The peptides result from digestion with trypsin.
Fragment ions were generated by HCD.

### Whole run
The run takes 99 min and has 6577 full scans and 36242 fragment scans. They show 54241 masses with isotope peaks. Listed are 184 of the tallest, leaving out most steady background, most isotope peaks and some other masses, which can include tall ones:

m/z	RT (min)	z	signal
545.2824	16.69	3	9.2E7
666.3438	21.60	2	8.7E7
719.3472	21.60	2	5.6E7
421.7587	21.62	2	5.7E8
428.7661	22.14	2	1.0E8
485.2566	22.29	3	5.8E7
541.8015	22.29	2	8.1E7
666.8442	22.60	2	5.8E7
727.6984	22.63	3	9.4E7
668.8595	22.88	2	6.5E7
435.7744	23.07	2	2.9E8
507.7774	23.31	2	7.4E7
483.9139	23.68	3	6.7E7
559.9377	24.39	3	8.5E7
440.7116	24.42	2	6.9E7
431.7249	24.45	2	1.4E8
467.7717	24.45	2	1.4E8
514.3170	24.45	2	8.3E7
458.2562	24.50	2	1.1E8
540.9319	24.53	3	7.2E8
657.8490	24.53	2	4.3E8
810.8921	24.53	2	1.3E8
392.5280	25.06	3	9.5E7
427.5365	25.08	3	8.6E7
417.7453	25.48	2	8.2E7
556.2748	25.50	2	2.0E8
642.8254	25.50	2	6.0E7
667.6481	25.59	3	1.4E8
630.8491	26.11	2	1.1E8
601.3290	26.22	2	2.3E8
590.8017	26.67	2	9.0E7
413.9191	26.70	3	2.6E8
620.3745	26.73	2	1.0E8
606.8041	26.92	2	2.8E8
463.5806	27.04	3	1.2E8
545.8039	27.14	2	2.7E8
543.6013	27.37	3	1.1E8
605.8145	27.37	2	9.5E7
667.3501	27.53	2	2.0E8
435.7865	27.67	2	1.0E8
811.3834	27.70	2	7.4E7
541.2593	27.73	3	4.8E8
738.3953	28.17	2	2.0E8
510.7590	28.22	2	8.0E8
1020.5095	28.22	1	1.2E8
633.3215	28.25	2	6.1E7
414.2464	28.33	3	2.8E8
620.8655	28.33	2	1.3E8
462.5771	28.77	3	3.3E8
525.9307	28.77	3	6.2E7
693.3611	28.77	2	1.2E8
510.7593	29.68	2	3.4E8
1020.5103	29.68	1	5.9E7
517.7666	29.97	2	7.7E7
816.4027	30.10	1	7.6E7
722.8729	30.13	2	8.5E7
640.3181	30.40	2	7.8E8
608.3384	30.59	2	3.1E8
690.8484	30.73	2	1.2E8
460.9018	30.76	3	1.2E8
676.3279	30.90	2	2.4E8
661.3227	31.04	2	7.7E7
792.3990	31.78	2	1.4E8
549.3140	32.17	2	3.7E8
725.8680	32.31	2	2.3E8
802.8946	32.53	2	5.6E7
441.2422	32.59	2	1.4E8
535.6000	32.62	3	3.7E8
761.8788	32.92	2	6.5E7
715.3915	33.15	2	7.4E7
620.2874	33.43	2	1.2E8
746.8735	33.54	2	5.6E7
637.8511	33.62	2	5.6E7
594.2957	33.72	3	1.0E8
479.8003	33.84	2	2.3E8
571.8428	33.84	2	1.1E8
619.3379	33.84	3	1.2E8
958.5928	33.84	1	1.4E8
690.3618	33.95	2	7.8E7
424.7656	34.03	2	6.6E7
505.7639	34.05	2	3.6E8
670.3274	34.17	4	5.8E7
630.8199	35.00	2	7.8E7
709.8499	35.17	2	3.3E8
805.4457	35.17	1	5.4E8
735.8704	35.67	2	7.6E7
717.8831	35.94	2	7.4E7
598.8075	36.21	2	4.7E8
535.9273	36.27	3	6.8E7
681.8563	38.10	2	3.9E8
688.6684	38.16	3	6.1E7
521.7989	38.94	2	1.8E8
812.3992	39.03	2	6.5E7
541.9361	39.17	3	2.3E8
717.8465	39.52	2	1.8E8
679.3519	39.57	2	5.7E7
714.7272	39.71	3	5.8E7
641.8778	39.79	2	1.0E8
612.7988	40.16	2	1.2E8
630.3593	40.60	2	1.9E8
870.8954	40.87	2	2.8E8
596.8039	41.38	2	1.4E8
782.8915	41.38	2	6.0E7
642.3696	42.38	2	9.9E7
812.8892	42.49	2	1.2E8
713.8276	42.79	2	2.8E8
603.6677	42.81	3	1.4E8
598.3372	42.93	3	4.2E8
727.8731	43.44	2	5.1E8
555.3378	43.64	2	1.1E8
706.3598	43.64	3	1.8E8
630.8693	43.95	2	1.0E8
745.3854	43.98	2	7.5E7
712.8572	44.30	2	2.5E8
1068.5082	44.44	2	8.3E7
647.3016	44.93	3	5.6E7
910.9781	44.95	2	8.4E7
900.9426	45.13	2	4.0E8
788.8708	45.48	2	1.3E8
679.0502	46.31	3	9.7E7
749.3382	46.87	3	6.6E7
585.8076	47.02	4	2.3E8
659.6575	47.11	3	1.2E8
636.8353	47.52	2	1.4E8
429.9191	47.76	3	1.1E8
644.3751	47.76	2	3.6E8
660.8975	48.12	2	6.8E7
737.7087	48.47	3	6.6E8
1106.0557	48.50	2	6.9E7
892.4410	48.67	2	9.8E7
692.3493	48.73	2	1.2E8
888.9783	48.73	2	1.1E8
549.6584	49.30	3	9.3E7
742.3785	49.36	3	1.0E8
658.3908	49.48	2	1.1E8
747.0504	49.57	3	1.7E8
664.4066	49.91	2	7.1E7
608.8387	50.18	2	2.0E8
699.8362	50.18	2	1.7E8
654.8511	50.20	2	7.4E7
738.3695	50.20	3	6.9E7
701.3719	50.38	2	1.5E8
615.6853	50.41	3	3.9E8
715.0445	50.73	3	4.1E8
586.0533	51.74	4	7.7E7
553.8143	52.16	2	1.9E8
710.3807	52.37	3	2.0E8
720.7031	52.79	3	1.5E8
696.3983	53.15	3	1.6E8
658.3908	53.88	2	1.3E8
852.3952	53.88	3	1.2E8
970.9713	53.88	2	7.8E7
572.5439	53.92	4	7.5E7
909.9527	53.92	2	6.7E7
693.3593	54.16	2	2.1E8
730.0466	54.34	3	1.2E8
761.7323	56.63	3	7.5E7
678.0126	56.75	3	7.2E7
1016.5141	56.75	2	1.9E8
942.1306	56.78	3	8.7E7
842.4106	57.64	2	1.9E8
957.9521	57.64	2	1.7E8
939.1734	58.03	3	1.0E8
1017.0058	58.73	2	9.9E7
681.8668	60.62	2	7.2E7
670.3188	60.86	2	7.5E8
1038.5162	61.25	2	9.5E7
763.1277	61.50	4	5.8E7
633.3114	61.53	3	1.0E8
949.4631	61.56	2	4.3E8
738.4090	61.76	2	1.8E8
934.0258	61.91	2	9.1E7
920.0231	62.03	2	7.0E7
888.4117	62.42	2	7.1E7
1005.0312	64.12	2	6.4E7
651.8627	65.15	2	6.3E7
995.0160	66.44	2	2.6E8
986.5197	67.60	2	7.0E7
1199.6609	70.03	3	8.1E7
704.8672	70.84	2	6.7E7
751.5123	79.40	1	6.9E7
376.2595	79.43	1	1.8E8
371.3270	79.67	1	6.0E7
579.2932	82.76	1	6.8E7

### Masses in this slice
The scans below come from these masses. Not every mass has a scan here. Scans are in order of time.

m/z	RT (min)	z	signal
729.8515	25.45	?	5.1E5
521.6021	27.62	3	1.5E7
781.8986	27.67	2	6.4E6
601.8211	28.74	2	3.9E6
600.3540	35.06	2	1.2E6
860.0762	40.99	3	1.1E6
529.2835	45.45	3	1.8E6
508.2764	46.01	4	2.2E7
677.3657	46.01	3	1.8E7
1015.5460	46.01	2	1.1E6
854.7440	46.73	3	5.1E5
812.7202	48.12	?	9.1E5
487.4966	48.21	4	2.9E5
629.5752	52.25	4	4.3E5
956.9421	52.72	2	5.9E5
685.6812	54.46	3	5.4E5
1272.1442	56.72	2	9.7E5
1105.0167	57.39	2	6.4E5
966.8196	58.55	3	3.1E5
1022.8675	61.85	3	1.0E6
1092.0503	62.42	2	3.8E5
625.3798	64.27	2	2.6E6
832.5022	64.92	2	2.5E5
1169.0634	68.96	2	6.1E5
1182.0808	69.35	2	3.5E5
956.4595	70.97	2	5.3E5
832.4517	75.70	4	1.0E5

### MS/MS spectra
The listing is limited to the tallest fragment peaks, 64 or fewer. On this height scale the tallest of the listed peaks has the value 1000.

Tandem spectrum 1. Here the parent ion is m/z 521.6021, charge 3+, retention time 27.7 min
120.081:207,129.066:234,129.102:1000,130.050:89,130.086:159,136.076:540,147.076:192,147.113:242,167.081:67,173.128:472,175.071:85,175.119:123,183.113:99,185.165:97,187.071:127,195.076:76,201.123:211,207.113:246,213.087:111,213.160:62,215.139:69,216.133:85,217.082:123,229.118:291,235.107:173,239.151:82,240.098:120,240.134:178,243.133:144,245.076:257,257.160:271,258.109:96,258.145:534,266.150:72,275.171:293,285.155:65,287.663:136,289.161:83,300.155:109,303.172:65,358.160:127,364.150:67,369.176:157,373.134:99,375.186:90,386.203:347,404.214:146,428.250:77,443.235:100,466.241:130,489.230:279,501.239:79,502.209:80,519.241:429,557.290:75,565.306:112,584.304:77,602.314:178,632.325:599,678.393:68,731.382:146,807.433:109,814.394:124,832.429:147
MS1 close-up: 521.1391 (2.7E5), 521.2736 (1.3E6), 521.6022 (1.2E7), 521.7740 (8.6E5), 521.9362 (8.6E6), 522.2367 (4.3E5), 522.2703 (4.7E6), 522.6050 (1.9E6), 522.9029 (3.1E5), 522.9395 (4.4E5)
Top candidate: SSKGELETVLDEQK (99%)
Fragment annotation:
129.102 → y1-18
632.325 → y5
258.145 → y2-17
519.241 → y4
386.203 → y3-18
275.171 → y2
489.230 → b5
257.160 → y2-18
147.113 → y1
147.076 → a2
602.314 → b6
130.086 → y1-17
404.214 → y3
466.241 → b9(2+)
358.160 → internal LDE
814.394 → b8-18
300.155 → internal GEL
373.134 → internal DEQ
175.071 → b2
502.209 → y4-17
428.250 → internal KGEL
584.304 → b6-18
285.155 → b3-18

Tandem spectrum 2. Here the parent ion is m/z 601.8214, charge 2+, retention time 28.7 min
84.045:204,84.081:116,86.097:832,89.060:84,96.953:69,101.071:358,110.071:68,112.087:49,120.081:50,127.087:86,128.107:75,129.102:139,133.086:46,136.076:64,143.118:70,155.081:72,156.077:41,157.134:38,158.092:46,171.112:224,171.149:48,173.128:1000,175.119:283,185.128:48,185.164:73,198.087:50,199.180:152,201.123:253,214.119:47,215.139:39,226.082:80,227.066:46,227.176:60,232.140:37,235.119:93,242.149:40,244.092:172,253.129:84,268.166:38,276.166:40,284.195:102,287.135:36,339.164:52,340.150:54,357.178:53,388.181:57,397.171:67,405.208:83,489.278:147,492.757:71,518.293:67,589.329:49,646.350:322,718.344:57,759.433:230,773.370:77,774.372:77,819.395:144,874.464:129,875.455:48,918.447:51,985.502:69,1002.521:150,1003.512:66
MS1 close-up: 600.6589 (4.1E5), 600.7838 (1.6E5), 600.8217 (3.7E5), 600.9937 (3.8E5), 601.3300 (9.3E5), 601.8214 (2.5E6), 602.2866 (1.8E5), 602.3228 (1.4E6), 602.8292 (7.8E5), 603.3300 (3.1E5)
Top candidate: TVQDLGAITER (99%)
Fragment annotation:
173.128 → a2
86.097 → immonium L/I
101.071 → immonium Q
646.350 → y6
175.119 → y1
201.123 → b2
759.433 → y7
171.112 → internal LG
84.045 → immonium E-18
244.092 → internal QD
1002.521 → y9
874.464 → y8
405.208 → y3
492.757 → y9-18(2+)
143.118 → internal LG-28
985.502 → y9-17
518.293 → y4
388.181 → y3-17
357.178 → internal QDL
112.087 → immonium R-17
589.329 → y5
185.128 → internal AI
158.092 → y1-17
242.149 → internal LGA
215.139 → internal IT
157.134 → internal AI-28
287.135 → y2-17

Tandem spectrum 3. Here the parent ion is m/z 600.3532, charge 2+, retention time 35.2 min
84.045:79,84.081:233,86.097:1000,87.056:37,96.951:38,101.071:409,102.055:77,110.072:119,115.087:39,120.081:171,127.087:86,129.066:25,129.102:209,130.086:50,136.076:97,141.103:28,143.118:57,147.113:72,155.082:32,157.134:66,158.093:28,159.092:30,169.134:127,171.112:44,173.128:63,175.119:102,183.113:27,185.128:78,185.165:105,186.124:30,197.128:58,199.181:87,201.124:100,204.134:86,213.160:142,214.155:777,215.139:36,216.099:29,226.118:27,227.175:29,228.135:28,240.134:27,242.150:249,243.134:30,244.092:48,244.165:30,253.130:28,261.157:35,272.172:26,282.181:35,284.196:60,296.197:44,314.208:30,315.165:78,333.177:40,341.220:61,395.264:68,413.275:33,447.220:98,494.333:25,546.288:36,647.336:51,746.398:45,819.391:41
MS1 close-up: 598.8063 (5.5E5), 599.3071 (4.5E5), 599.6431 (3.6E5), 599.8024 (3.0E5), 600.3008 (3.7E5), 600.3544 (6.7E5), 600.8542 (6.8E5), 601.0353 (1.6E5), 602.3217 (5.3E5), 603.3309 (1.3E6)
Top candidate: (+57.02)-AIVIVTVNEGK (85%)
Fragment annotation:
86.097 → immonium L/I
214.155 → a2
101.071 → a1
242.150 → b2
84.081 → immonium K-17
129.102 → y1-18
213.160 → internal IV
185.165 → internal IV-28
201.124 → internal VT
447.220 → y4
204.134 → y2
84.045 → immonium E-18
315.165 → y3-18
102.055 → immonium E
147.113 → y1
173.128 → internal VT-28
341.220 → b3
647.336 → y6
130.086 → y1-17
244.092 → internal NE
746.398 → y7
296.197 → internal IVT-18
333.177 → y3
87.056 → immonium N
546.288 → y5
413.275 → internal VIVT
186.124 → y2-18
314.208 → internal IVT
216.099 → internal NE-28
183.113 → internal VT-18
129.066 → b1

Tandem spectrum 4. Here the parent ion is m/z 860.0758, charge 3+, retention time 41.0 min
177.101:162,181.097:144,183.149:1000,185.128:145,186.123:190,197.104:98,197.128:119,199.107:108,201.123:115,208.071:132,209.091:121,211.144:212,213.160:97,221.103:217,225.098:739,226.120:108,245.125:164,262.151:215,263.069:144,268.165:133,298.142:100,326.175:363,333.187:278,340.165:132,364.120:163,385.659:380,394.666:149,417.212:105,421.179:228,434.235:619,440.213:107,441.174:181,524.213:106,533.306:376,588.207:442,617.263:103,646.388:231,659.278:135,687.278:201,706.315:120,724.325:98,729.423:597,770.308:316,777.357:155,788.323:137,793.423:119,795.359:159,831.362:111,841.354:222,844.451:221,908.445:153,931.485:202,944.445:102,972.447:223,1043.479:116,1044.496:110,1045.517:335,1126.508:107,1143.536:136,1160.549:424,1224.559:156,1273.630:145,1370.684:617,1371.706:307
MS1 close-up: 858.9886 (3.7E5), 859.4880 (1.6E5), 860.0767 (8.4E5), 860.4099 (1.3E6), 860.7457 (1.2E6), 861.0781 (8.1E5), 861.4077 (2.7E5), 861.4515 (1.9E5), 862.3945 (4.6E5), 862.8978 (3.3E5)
Top candidate: SHTDM(+15.99)VTAIATPIDNSDM(+15.99)IVTASR (99%)
Fragment annotation:
183.149 → internal PI-28
225.098 → b2
434.235 → y4
1370.684 → y13-64
729.423 → y7-64
588.207 → b5
1160.549 → y11-64
385.659 → b7-18(2+)
533.306 → y5
770.308 → b7-18
333.187 → y3
646.388 → y6
421.179 → b8-18(2+)
972.447 → b9
841.354 → b8-18
844.451 → y8-64
262.151 → y2
211.144 → internal PI
931.485 → y9-64
687.278 → b6
441.174 → b4
245.125 → y2-17
364.120 → internal TDM(+15.99)
795.359 → b8-64
1224.559 → y11
908.445 → y8
394.666 → b7(2+)
1273.630 → y12-64
185.128 → internal AI
263.069 → internal DM(+15.99)
181.097 → internal TP-18
788.323 → b7
659.278 → a6
793.423 → y7
1043.479 → b10
201.123 → internal VT
199.107 → internal TP
440.213 → internal PIDN
1126.508 → b11-18
524.213 → b5-64
417.212 → y4-17
944.445 → a9
724.325 → b7-64
197.104 → a2
213.160 → internal IV

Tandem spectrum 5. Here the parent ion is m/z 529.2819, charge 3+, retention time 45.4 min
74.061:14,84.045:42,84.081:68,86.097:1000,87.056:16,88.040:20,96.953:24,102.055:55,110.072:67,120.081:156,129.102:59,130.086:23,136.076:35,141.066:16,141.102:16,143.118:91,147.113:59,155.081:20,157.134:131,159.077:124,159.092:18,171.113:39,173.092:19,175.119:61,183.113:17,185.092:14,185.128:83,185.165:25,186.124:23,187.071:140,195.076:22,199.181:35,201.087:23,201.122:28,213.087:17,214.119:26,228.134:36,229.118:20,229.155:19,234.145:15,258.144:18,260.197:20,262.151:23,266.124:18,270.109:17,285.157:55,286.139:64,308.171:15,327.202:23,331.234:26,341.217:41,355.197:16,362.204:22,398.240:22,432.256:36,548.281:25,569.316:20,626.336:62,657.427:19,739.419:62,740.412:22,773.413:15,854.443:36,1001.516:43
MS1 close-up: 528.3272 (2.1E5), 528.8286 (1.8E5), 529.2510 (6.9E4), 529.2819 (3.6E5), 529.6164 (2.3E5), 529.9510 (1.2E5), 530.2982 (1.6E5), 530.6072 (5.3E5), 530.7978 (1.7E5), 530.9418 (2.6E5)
Top candidate: LAETGIFDLGHAVSR (99%)
Fragment annotation:
86.097 → immonium L/I
120.081 → immonium F
157.134 → a2
159.077 → internal TG
143.118 → internal GI-28
185.128 → b2
110.072 → immonium H
286.139 → internal DLG
739.419 → y7
626.336 → y6
175.119 → y1
102.055 → immonium E
1001.516 → y9
84.045 → immonium E-18
171.113 → internal GI
854.443 → y8
432.256 → y4
201.122 → internal DL-28
201.087 → internal AE
262.151 → y2
229.118 → internal DL
569.316 → y5
88.040 → immonium D
173.092 → internal AE-28
266.124 → internal GHA
258.144 → internal AVS
141.066 → internal TG-18
308.171 → internal LGH
74.061 → immonium T

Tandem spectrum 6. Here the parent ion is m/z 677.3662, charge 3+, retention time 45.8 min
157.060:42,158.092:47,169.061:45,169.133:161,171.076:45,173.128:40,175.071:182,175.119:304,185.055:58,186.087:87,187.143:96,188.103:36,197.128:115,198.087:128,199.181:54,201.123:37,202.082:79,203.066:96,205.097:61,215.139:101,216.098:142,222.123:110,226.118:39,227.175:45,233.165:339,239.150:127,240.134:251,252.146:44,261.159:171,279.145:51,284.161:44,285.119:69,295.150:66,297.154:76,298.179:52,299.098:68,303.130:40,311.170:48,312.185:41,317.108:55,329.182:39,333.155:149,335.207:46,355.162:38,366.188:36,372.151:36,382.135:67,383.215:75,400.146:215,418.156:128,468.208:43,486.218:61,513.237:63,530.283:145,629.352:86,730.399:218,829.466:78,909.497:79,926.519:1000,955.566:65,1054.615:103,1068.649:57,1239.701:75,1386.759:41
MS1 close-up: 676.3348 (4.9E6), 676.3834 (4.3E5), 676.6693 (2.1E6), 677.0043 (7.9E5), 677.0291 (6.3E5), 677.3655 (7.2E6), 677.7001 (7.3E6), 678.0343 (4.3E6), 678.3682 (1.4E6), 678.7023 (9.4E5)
Top candidate: DSNTLLFGQKPVTVFAHR (99%)
Fragment annotation:
926.519 → y8
233.165 → internal LF-28
175.119 → y1
730.399 → y6
400.146 → b4-18
175.071 → a2
261.159 → internal LF
169.133 → internal PV-28
333.155 → internal FGQ
530.283 → y4
216.098 → internal NT
418.156 → b4
198.087 → internal NT-18
197.128 → internal PV
1054.615 → y9
215.139 → internal TL
187.143 → internal TL-28
203.066 → b2
186.087 → internal GQ
629.352 → y5
202.082 → internal SN
909.497 → y8-17
829.466 → y7
1239.701 → y11
383.215 → y3
285.119 → internal SNT-18
299.098 → b3-18
295.150 → y2-17
205.097 → internal FG
185.055 → b2-18
317.108 → b3
199.181 → internal LL-28
298.179 → internal PVT
311.170 → internal NTL-18
158.092 → y1-17
227.175 → internal LL
1386.759 → y12
303.130 → internal SNT
173.128 → internal VT-28
329.182 → internal NTL
201.123 → internal VT
188.103 → internal NT-28
366.188 → y3-17

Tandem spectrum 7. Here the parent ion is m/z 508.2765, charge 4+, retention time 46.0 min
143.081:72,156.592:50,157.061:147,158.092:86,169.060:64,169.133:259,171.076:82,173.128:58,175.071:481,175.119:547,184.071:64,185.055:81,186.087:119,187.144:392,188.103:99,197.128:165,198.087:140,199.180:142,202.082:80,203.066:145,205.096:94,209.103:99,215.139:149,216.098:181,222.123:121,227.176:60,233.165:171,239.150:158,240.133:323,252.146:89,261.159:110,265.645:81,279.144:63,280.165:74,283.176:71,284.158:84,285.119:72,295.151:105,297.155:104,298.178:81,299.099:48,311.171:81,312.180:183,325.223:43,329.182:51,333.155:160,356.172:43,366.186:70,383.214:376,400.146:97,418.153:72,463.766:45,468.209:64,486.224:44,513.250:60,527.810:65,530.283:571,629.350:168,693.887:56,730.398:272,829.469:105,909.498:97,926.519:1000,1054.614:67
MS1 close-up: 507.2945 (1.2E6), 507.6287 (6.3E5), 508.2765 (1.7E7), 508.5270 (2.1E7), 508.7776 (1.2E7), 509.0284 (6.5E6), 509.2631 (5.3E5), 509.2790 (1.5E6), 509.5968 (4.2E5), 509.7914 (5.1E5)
The same neutral mass as scan 6, at another charge and at about the same time. Recurring here: that scan's y1, y3, y4, y5, y6, y7, y8 and y9.
Top candidate: DSNTLLFGQKPVTVFAHR (99%)
Fragment annotation:
926.519 → y8
530.283 → y4
175.119 → y1
175.071 → a2
187.144 → internal TL-28
383.214 → y3
730.398 → y6
169.133 → internal PV-28
312.180 → y2
216.098 → internal NT
233.165 → internal LF-28
629.350 → y5
197.128 → internal PV
333.155 → internal FGQ
215.139 → internal TL
203.066 → b2
199.180 → internal LL-28
198.087 → internal NT-18
186.087 → internal GQ
261.159 → internal LF
829.469 → y7
295.151 → y2-17
188.103 → internal NT-28
209.103 → internal AH
909.498 → y8-17
400.146 → b4-18
205.096 → internal FG
158.092 → y1-17
298.178 → internal PVT
265.645 → y4(2+)
185.055 → b2-18
311.171 → internal NTL-18
202.082 → internal SN
280.165 → internal PVT-18
418.153 → b4
366.186 → y3-17
1054.614 → y9
527.810 → y9(2+)
184.071 → internal SN-18
227.176 → internal LL
693.887 → y12(2+)
329.182 → internal NTL
156.592 → y2(2+)
299.099 → b3-18
463.766 → y8(2+)
325.223 → internal KPV
356.172 → internal FAH

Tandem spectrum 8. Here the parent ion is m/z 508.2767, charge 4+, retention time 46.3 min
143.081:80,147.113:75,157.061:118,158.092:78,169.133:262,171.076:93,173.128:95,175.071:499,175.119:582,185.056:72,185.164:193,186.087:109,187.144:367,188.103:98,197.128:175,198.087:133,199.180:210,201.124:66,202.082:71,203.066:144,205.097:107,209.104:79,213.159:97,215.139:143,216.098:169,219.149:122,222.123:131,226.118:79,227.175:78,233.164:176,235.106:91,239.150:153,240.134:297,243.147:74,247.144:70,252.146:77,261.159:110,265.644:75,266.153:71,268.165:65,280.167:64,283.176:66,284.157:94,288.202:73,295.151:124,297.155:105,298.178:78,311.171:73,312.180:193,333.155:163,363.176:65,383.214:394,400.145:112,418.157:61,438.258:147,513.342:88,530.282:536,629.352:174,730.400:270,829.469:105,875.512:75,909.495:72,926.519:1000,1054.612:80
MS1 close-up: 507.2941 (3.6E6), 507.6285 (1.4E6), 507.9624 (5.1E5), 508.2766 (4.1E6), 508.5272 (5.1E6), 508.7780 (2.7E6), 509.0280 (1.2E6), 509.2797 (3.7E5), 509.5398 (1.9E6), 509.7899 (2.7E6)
Same precursor as scan 7 and at about the same time. Shared peaks include scan 7's y3, y4, y4(2+), y5, y6, y7, y8 and y9.
Top candidate: DSNTLLFGQKPVTVFAHR (99%)
Fragment annotation:
926.519 → y8
175.119 → y1
530.282 → y4
175.071 → a2
383.214 → y3
187.144 → internal TL-28
730.400 → y6
169.133 → internal PV-28
199.180 → internal LL-28
312.180 → y2
233.164 → internal LF-28
197.128 → internal PV
629.352 → y5
216.098 → internal NT
333.155 → internal FGQ
203.066 → b2
215.139 → internal TL
198.087 → internal NT-18
295.151 → y2-17
219.149 → internal VF-28
400.145 → b4-18
261.159 → internal LF
186.087 → internal GQ
205.097 → internal FG
829.469 → y7
188.103 → internal NT-28
173.128 → internal VT-28
1054.612 → y9
209.104 → internal AH
227.175 → internal LL
158.092 → y1-17
298.178 → internal PVT
265.644 → y4(2+)
185.056 → b2-18
909.495 → y8-17
202.082 → internal SN
247.144 → internal VF
201.124 → internal VT
280.167 → internal PVT-18
418.157 → b4

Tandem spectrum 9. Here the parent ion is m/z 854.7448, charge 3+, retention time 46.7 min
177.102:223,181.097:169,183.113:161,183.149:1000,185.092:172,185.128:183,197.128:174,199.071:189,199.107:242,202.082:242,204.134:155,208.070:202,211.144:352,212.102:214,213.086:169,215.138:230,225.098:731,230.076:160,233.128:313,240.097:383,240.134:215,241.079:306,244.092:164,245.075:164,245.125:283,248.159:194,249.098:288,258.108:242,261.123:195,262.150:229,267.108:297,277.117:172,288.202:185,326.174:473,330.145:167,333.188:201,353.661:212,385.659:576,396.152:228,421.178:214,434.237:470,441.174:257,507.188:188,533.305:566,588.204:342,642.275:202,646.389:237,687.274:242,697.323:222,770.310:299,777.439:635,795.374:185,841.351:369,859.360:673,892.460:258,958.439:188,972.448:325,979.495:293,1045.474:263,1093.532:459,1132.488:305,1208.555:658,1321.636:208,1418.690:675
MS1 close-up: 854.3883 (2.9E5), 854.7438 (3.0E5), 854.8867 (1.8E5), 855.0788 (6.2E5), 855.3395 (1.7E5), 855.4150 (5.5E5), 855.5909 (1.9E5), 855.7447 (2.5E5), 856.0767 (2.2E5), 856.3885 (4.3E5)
Relative to scan 4, this peptide measures about 15.99 Da lighter. Shared peaks include scan 4's b5, b6, b9, y2, y3, y4, y5 and y6. Moved by the same mass: that scan's y7 to 777.439, y8 to 892.460, y11 to 1208.555.
Top candidate: SHTDM(+15.99)VTAIATPIDNSDMIVTASR (99%)
Fragment annotation:
183.149 → internal PI-28
225.098 → b2
1418.690 → y13
859.360 → b8
1208.555 → y11
777.439 → y7
385.659 → b7-18(2+)
533.305 → y5
434.237 → y4
1093.532 → y10
841.351 → b8-18
211.144 → internal PI
588.204 → b5
972.448 → b9
770.310 → b7-18
979.495 → y9
245.125 → y2-17
892.460 → y8
441.174 → b4
202.082 → internal NS
687.274 → b6
199.107 → internal TP
646.389 → y6
262.150 → y2
421.178 → b8-18(2+)
1321.636 → y12
642.275 → internal PIDNSD
333.188 → y3
185.128 → internal AI
181.097 → internal TP-18
230.076 → internal DN

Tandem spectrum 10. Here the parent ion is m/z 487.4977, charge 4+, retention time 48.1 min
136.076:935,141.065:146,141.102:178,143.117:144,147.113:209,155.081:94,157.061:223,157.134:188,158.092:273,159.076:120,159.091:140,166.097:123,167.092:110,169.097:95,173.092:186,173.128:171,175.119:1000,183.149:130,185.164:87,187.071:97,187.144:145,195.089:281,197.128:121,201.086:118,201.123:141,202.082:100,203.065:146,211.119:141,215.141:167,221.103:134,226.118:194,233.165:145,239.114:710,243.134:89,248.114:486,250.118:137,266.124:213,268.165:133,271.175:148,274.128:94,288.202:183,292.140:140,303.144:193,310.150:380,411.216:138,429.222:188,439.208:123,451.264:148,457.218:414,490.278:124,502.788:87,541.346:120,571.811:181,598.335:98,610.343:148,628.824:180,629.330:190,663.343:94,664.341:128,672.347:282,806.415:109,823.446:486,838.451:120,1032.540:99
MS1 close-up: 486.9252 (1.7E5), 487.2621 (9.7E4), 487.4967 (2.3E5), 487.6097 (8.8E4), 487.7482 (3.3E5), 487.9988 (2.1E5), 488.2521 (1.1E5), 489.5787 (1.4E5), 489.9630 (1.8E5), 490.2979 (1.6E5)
Top candidate: HTAFFSNYRPQFYLR (99%)
Fragment annotation:
175.119 → y1
136.076 → immonium Y
239.114 → b2
823.446 → y6
457.218 → b4
310.150 → b3
672.347 → y10(2+)
158.092 → y1-17
226.118 → internal PQ
629.330 → y9(2+) iso1
429.222 → a4
173.092 → internal TA
288.202 → y2
571.811 → y8(2+)
628.824 → y9(2+)
451.264 → y3
271.175 → y2-17
211.119 → a2
292.140 → b3-18
221.103 → b2-18
490.278 → y7(2+)
439.208 → b4-18
806.415 → y6-17
202.082 → internal SN
598.335 → y4
155.081 → internal TA-18
663.343 → y10-18(2+)

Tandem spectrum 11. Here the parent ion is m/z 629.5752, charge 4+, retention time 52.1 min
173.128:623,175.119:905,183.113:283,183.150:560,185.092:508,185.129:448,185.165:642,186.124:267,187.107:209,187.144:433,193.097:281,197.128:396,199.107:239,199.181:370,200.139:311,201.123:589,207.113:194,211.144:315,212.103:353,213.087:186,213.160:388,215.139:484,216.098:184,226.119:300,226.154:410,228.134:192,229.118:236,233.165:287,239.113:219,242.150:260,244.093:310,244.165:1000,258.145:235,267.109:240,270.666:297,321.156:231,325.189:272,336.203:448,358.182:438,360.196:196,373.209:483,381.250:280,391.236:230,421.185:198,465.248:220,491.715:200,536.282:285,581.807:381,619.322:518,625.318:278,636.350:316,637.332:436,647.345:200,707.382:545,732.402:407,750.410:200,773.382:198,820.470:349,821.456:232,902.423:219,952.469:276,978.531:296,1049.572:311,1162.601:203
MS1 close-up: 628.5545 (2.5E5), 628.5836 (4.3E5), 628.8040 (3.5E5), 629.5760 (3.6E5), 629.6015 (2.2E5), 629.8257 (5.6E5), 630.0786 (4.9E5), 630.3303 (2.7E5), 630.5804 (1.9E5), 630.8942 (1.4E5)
Top candidate: VVHEATIAAGGYPSPLNYHFFPK (99%)
Fragment annotation:
244.165 → y2
619.322 → b6-18
336.203 → b3
637.332 → b6
226.154 → y2-18
732.402 → b7-18
581.807 → y9(2+)
536.282 → b5
625.318 → y10(2+)
952.469 → y7
325.189 → internal PLN
821.456 → b8
391.236 → y3
465.248 → b4
1162.601 → y9
750.410 → b7

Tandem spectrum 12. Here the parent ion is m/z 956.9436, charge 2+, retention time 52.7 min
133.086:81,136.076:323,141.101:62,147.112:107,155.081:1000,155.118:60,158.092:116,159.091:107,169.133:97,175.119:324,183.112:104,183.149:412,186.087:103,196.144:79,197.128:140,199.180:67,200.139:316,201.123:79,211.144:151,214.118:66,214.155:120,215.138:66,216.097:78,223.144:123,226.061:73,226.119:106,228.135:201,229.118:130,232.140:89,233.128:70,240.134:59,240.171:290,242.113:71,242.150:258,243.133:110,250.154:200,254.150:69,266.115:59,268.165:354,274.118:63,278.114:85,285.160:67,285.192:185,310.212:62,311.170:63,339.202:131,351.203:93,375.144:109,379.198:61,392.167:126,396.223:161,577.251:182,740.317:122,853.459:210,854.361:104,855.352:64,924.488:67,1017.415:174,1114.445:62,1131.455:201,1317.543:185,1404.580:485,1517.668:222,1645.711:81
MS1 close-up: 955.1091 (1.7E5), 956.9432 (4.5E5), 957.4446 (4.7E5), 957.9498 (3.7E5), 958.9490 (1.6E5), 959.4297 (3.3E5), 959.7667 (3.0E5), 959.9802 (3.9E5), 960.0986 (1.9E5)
Top candidate: GPIQISWNYNYGQC(+57.02)GR (99%)
Fragment annotation:
155.081 → b2
1404.580 → y11
183.149 → internal PI-28
268.165 → b3
175.119 → y1
136.076 → immonium Y
240.171 → a3
242.150 → internal IQ
1517.668 → y12
1131.455 → y9
250.154 → b3-18
1317.543 → y10
577.251 → y5
1017.415 → y8
396.223 → b4
211.144 → internal PI
339.202 → internal PIQ
392.167 → y3
740.317 → y6
214.155 → internal IQ-28
158.092 → y1-17
375.144 → y3-17
159.091 → immonium W
854.361 → y7
183.112 → internal IS-18
186.087 → internal GQ
232.140 → y2
278.114 → internal NY
1645.711 → y13
201.123 → internal IS
274.118 → internal SW
1114.445 → y9-17
379.198 → b4-17

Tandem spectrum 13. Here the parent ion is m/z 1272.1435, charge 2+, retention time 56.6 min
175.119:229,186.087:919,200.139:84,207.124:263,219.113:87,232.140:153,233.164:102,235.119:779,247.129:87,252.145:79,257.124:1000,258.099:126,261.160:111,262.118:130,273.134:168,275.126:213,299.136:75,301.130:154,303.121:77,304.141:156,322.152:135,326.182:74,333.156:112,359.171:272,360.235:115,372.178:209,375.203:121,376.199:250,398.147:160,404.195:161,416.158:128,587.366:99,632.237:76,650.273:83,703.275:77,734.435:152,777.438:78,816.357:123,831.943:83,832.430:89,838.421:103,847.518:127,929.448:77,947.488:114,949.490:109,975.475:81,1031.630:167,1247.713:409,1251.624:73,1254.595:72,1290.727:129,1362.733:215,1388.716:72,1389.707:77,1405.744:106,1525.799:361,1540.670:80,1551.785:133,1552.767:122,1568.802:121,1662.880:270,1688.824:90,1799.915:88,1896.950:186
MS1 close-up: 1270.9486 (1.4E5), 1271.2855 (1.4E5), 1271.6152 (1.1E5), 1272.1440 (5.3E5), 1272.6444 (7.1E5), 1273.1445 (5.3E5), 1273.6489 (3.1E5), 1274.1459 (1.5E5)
Top candidate: none found

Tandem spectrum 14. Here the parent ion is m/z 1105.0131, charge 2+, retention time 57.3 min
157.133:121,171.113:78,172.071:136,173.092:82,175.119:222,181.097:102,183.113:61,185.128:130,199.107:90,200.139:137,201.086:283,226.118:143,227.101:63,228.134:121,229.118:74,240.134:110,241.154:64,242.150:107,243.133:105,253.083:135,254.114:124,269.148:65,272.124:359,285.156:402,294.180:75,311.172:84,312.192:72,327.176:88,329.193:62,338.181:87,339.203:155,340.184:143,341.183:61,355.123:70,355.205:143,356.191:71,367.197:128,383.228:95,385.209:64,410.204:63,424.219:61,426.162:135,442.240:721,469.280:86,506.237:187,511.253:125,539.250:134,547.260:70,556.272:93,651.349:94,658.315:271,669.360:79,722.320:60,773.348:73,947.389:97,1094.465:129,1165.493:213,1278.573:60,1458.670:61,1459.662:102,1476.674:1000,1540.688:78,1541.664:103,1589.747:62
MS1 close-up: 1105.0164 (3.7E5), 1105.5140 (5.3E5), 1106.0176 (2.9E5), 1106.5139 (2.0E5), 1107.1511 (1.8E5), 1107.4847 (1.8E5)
Top candidate: EAALGNIPTIAFC(+71.04)DTDSPM(+15.99)R (35%)
Fragment annotation:
1476.674 → y13-64
442.240 → y4-64
285.156 → internal LGN
272.124 → b3
201.086 → b2
658.315 → y6-64
175.119 → y1
1165.493 → y10-64
506.237 → y4
539.250 → b6-17
367.197 → b4-18
254.114 → b3-18
242.150 → internal ALG
947.389 → y8-64
383.228 → internal PTIA
651.349 → b7-18
556.272 → b6
173.092 → a2
669.360 → b7
1540.688 → y13
294.180 → internal IPT-18
312.192 → internal IPT
356.191 → internal ALGN
385.209 → b4
424.219 → b5-18
1278.573 → y11-64
722.320 → y6

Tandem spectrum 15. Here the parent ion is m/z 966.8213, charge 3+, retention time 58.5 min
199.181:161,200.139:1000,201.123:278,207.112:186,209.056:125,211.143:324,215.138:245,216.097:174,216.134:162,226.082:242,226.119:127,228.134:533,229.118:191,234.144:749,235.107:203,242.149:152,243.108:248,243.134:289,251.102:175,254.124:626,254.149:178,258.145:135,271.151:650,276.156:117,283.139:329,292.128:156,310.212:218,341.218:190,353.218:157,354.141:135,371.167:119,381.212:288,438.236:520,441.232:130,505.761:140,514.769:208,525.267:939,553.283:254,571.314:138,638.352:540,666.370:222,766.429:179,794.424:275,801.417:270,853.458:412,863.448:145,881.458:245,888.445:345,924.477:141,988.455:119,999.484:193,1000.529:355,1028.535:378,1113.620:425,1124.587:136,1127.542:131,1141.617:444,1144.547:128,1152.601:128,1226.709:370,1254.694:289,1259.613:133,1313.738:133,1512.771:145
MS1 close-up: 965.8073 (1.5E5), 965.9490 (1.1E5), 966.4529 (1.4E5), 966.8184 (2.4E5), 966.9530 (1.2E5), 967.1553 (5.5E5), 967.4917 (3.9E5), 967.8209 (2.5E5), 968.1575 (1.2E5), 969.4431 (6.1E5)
Top candidate: NRPGQLQSFLLSGNQNQQSYLSGFSK (99%)
Fragment annotation:
525.267 → y5
234.144 → y2
271.151 → b2
254.124 → b2-17
638.352 → y6
438.236 → y4
1141.617 → b10
1113.620 → a10
853.458 → a8
1028.535 → b9
1000.529 → a9
888.445 → y8
283.139 → internal PGQ
1254.694 → b11
381.212 → y3
201.123 → internal LS
794.424 → b7
801.417 → y7
553.283 → b5
243.108 → internal NQ
881.458 → b8
666.370 → b6
514.769 → b9(2+)
235.107 → internal SF
999.484 → y9-17
207.112 → internal SF-28
766.429 → a7
251.102 → internal SY
216.097 → internal QS
216.134 → y2-18
292.128 → internal SGF
242.149 → internal QL
1512.771 → b14
863.448 → b8-18
505.761 → b9-18(2+)
571.314 → b10(2+)
1124.587 → b10-17
258.145 → internal LSG
1259.613 → b23(2+)
1127.542 → y10-17
441.232 → b8(2+)
1144.547 → y10
371.167 → internal QNQ

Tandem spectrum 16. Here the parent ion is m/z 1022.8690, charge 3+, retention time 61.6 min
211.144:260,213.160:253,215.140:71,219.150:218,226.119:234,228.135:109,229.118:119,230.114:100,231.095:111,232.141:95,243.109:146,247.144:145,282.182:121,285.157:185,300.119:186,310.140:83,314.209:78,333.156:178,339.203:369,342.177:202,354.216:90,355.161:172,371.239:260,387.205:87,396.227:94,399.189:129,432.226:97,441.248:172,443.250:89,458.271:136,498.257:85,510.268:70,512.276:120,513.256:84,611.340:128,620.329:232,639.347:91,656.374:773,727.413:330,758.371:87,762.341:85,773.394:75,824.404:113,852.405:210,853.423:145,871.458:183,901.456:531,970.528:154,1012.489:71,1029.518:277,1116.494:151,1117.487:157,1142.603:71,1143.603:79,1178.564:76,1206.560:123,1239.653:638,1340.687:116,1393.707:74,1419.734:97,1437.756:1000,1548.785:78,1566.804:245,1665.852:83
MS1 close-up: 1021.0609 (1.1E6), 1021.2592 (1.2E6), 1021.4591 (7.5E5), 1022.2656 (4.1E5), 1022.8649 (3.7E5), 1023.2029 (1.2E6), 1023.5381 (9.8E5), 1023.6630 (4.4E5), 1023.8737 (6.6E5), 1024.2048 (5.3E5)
Top candidate: IVTESVGGQVVGQFVEPTPLQC(+71.04)APTSPVR (90%)
Fragment annotation:
1437.756 → y13
656.374 → y6
1239.653 → y11
901.456 → y8
339.203 → internal PLQ
727.413 → y7
1029.518 → y9
211.144 → internal PL
371.239 → y3
213.160 → b2
1566.804 → y14
620.329 → y11(2+)
219.150 → internal FV-28
342.177 → internal VGGQ
285.157 → internal GQV
871.458 → b9
333.156 → internal GQF
441.248 → y4-17
970.528 → b10
243.109 → internal GGQ
247.144 → internal FV
458.271 → y4
611.340 → b6-18
512.276 → b5-18
229.118 → internal VE
1340.687 → y12
228.135 → internal QV
1419.734 → y13-18
432.226 → internal VGQF
639.347 → y6-17
354.216 → y3-17
443.250 → b4
1665.852 → y15
1143.603 → y10 iso1
314.209 → b3
1548.785 → y14-18
1012.489 → y9-17
1142.603 → y10

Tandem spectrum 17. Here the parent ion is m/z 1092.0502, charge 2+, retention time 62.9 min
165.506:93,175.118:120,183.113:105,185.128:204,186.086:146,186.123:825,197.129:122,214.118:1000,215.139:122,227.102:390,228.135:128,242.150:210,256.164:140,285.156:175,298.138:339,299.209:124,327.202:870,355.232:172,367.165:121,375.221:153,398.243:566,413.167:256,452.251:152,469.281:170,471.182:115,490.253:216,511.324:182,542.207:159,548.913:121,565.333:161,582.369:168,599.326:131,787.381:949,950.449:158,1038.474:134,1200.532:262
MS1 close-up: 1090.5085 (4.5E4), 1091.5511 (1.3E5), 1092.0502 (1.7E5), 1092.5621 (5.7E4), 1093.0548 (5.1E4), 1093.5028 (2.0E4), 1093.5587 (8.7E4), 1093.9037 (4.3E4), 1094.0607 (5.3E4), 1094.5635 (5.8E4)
Top candidate: NVLAIAVATEYSYPEADEVK isolated at M+1 (90%); or NVLALAVATEYSYPEADEVK isolated at M+1 (10%)
Mass alone cannot separate the I and L versions.
Fragment annotation, taking the likeliest candidate:
214.118 → b2
787.381 → y7
327.202 → b3
186.123 → a2
398.243 → b4
227.102 → internal PE
298.138 → internal PEA
1200.532 → y10
413.167 → internal PEAD
490.253 → y4
242.150 → internal AVA
185.128 → internal LA
511.324 → b5
355.232 → internal AIAV
582.369 → b6
565.333 → b6-17
542.207 → internal PEADE
950.449 → y8
375.221 → y3
256.164 → internal AIA
299.209 → a3

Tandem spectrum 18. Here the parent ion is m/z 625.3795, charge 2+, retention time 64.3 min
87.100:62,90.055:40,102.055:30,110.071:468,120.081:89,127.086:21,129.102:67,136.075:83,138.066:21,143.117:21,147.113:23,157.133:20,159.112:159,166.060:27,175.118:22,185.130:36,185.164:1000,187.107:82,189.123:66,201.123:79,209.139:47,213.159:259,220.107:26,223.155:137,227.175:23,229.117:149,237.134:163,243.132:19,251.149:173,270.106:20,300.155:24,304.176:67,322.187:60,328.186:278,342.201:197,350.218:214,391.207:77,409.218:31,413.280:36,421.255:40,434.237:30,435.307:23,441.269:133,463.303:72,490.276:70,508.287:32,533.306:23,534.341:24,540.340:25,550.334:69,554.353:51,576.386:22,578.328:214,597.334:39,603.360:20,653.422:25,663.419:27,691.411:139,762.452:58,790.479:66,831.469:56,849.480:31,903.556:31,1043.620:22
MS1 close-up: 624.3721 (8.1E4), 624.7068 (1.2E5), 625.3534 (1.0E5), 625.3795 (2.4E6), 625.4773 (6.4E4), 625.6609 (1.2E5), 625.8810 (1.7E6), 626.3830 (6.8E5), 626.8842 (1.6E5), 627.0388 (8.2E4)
Top candidate: VIDLIVHIASVA (99%)
Fragment annotation:
185.164 → a2
110.071 → immonium H
328.186 → b3
213.159 → b2
350.218 → internal IVH
342.201 → internal IDL
251.149 → internal HI
237.134 → internal VH
159.112 → internal SV-28
229.117 → internal ID
223.155 → internal HI-28
441.269 → b4
187.107 → internal SV
201.123 → internal ID-28
463.303 → internal LIVH
790.479 → b7
189.123 → y2
322.187 → internal HIA
554.353 → b5
209.139 → internal VH-28
90.055 → y1
421.255 → internal VHIA
597.334 → y6
903.556 → b8
409.218 → internal HIAS
653.422 → b6
227.175 → internal LI
1043.620 → b10-18

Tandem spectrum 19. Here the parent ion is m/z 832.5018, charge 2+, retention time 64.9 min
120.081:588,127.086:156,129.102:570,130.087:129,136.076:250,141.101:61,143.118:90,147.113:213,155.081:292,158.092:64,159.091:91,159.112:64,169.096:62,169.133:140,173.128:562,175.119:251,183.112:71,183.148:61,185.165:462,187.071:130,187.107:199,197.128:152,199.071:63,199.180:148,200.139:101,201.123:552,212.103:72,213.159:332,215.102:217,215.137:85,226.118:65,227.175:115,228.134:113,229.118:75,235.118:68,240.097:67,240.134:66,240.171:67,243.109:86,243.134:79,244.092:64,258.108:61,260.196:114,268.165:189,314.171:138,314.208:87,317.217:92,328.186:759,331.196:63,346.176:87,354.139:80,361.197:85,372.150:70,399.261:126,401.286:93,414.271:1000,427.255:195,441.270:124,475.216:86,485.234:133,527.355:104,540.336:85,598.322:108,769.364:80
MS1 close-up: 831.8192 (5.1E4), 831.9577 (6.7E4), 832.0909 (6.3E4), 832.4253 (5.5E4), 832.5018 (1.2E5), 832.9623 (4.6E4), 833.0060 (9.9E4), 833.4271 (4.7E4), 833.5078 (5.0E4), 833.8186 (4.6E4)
Top candidate: IVDVLIEQNIIPGIK (99%)
Fragment annotation:
414.271 → y4
328.186 → b3
129.102 → y1-18
185.165 → a2
213.159 → b2
147.113 → y1
427.255 → b4
268.165 → internal IPG
314.171 → internal VDV
485.234 → internal IEQN
130.087 → y1-17
399.261 → a4
441.270 → internal DVLI
260.196 → y2
527.355 → y5
317.217 → y3
540.336 → b5
354.139 → internal EQN-18
372.150 → internal EQN

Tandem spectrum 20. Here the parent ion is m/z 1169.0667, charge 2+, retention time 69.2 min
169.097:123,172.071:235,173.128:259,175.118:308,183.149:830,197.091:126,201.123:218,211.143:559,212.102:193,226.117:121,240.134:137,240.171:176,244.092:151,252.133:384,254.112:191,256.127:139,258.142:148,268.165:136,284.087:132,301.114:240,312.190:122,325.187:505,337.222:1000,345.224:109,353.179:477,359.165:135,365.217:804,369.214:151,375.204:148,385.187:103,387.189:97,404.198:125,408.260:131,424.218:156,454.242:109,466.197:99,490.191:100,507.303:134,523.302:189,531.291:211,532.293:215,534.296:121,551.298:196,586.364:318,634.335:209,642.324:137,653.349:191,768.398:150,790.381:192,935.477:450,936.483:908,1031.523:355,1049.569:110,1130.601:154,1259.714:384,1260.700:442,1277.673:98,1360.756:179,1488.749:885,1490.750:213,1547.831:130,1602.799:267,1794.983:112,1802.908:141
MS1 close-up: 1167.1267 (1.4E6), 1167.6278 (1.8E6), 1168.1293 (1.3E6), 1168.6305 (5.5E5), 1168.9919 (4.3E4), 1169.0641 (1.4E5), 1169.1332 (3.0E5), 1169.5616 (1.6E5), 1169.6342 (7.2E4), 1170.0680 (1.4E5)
Top candidate: GNEYASLNPNFVGC(+57.02)VEGALGIR (99%)
Fragment annotation:
1488.749 → y14
1031.523 → y10
586.364 → y6
175.118 → y1
1602.799 → y15
301.114 → b3
172.071 → b2
1130.601 → y11
1802.908 → y17
284.087 → b3-17
345.224 → y3
1277.673 → y12

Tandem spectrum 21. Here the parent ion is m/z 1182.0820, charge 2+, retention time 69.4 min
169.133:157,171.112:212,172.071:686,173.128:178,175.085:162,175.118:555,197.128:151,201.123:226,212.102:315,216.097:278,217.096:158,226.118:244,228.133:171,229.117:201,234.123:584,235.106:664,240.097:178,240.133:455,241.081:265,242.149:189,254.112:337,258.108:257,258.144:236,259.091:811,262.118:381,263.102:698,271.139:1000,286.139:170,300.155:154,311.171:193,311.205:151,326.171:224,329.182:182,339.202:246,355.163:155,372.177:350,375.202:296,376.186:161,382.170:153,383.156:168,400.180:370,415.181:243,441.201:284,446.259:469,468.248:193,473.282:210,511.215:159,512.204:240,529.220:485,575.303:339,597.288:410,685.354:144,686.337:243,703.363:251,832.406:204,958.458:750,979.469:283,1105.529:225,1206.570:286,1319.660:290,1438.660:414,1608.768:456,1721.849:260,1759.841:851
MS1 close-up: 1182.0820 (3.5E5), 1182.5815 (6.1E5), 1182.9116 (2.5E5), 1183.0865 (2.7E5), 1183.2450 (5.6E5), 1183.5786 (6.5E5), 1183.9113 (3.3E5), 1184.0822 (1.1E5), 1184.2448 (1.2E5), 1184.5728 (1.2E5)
Top candidate: NGVEEILGLGSLSDFEQEGLEK (99%)
Fragment annotation:
271.139 → b3
172.071 → b2
529.220 → b5
446.259 → y4
1608.768 → y15
1438.660 → y13
400.180 → b4
372.177 → internal EEI
575.303 → y5
254.112 → b3-17
979.469 → y8
1721.849 → y16
703.363 → y6
686.337 → y6-17
415.181 → internal GVEE
258.144 → y2-18
832.406 → y7
228.133 → internal GLG
286.139 → internal GVE
383.156 → b4-17
511.215 → b5-18
300.155 → internal EGL
382.170 → b4-18
685.354 → y6-18

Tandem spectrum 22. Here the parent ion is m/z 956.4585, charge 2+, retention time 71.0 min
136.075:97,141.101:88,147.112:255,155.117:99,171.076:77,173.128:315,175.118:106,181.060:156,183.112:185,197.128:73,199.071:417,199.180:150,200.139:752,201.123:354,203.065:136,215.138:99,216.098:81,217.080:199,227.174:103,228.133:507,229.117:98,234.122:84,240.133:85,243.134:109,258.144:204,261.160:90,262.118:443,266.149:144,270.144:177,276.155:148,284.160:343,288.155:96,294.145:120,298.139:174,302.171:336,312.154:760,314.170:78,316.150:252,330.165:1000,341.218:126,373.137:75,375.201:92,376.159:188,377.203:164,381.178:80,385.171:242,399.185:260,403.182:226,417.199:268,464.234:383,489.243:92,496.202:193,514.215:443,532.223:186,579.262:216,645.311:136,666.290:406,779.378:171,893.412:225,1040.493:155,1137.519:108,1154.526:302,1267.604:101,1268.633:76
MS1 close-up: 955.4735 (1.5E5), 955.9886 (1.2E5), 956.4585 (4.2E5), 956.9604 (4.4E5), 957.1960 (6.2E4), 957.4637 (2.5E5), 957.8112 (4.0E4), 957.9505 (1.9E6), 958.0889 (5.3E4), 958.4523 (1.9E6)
Top candidate: (+42.01)-SSLSDLINFNLSDSTEK (99%)
Fragment annotation:
330.165 → b3
312.154 → b3-18
200.139 → internal IN-28
228.133 → internal IN
262.118 → internal NF
514.215 → b5-18
199.071 → b2-18
666.290 → y6
464.234 → y4
201.123 → internal SL
302.171 → a3
173.128 → internal SL-28
1154.526 → y10
417.199 → b4
399.185 → b4-18
147.112 → y1
316.150 → internal LSD
403.182 → internal SLSD
893.412 → y8
579.262 → y5
258.144 → y2-18
217.080 → b2
376.159 → internal NFN
532.223 → b5
183.112 → internal SL-18
270.144 → internal SLS-18
298.139 → internal LSD-18
779.378 → y7
377.203 → y3
1040.493 → y9
199.180 → internal LI-28
276.155 → y2
203.065 → internal SD
645.311 → b6
341.218 → internal LIN
1137.519 → y10-17
227.174 → internal LI
1267.604 → y11
229.117 → internal DL
288.155 → internal SLS
375.201 → internal INF
489.243 → internal INFN
234.122 → internal NF-28

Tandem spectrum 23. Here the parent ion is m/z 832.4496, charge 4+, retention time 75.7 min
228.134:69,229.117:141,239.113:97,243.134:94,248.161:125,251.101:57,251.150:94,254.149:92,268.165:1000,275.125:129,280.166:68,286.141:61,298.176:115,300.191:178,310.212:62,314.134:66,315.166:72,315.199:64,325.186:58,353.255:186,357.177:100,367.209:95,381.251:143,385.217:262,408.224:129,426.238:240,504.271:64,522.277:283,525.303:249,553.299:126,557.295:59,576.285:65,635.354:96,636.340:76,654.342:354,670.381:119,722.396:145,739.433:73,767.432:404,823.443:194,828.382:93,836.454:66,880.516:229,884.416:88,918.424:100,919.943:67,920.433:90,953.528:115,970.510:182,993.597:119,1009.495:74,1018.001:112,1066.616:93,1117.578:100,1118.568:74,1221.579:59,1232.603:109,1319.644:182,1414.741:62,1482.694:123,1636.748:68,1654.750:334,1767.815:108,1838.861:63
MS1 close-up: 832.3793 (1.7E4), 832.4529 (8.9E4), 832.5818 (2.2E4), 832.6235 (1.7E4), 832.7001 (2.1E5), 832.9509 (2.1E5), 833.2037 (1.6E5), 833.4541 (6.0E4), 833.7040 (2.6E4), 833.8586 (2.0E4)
Top candidate: SLVPLSQVELLLPVAIGDYSDFFTSLHHTK (99%)
Fragment annotation:
268.165 → internal PVA
654.342 → internal PLSQVE
1654.750 → y14
522.277 → y4
385.217 → y3
525.303 → internal PLSQV
426.238 → internal PLSQ
823.443 → y7
970.510 → y8
1319.644 → y11
300.191 → b3
722.396 → y6
381.251 → internal LPVA
553.299 → internal PVAIGD
248.161 → y2
1482.694 → y12
298.176 → internal PLS
953.528 → b9
1018.001 → y18(2+)
1232.603 → y10
1767.815 → y15
357.177 → internal QVE
1117.578 → y9
635.354 → y5
367.209 → y3-18
1066.616 → b10
884.416 → y15(2+)
1009.495 → y18-17(2+)
315.166 → internal SQV
1636.748 → y14-18
280.166 → internal PLS-18
919.943 → y16(2+)
504.271 → y4-18
1838.861 → y16
310.212 → internal LVP
286.141 → internal IGD

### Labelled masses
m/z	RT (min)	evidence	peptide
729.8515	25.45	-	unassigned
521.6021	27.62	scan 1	SSKGELETVLDEQK
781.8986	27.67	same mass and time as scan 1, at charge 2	SSKGELETVLDEQK
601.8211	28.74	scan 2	TVQDLGAITER
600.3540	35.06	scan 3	(+57.02)-AIVIVTVNEGK
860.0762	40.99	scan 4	SHTDM(+15.99)VTAIATPIDNSDM(+15.99)IVTASR
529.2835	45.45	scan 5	LAETGIFDLGHAVSR
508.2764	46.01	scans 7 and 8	DSNTLLFGQKPVTVFAHR
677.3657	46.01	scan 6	DSNTLLFGQKPVTVFAHR
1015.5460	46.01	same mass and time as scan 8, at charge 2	DSNTLLFGQKPVTVFAHR
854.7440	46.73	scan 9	SHTDM(+15.99)VTAIATPIDNSDMIVTASR
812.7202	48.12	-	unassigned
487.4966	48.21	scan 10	HTAFFSNYRPQFYLR
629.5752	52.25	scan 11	VVHEATIAAGGYPSPLNYHFFPK
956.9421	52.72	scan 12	GPIQISWNYNYGQC(+57.02)GR
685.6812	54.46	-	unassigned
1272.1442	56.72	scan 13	unassigned
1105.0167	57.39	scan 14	EAALGNIPTIAFC(+71.04)DTDSPM(+15.99)R (only a guess)
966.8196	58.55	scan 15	NRPGQLQSFLLSGNQNQQSYLSGFSK
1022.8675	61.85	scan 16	IVTESVGGQVVGQFVEPTPLQC(+71.04)APTSPVR
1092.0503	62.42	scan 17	NVLAIAVATEYSYPEADEVK isolated at M+1
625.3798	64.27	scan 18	VIDLIVHIASVA
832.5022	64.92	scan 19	IVDVLIEQNIIPGIK
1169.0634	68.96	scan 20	GNEYASLNPNFVGC(+57.02)VEGALGIR
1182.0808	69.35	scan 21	NGVEEILGLGSLSDFEQEGLEK
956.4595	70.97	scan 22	(+42.01)-SSLSDLINFNLSDSTEK
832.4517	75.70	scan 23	SLVPLSQVELLLPVAIGDYSDFFTSLHHTK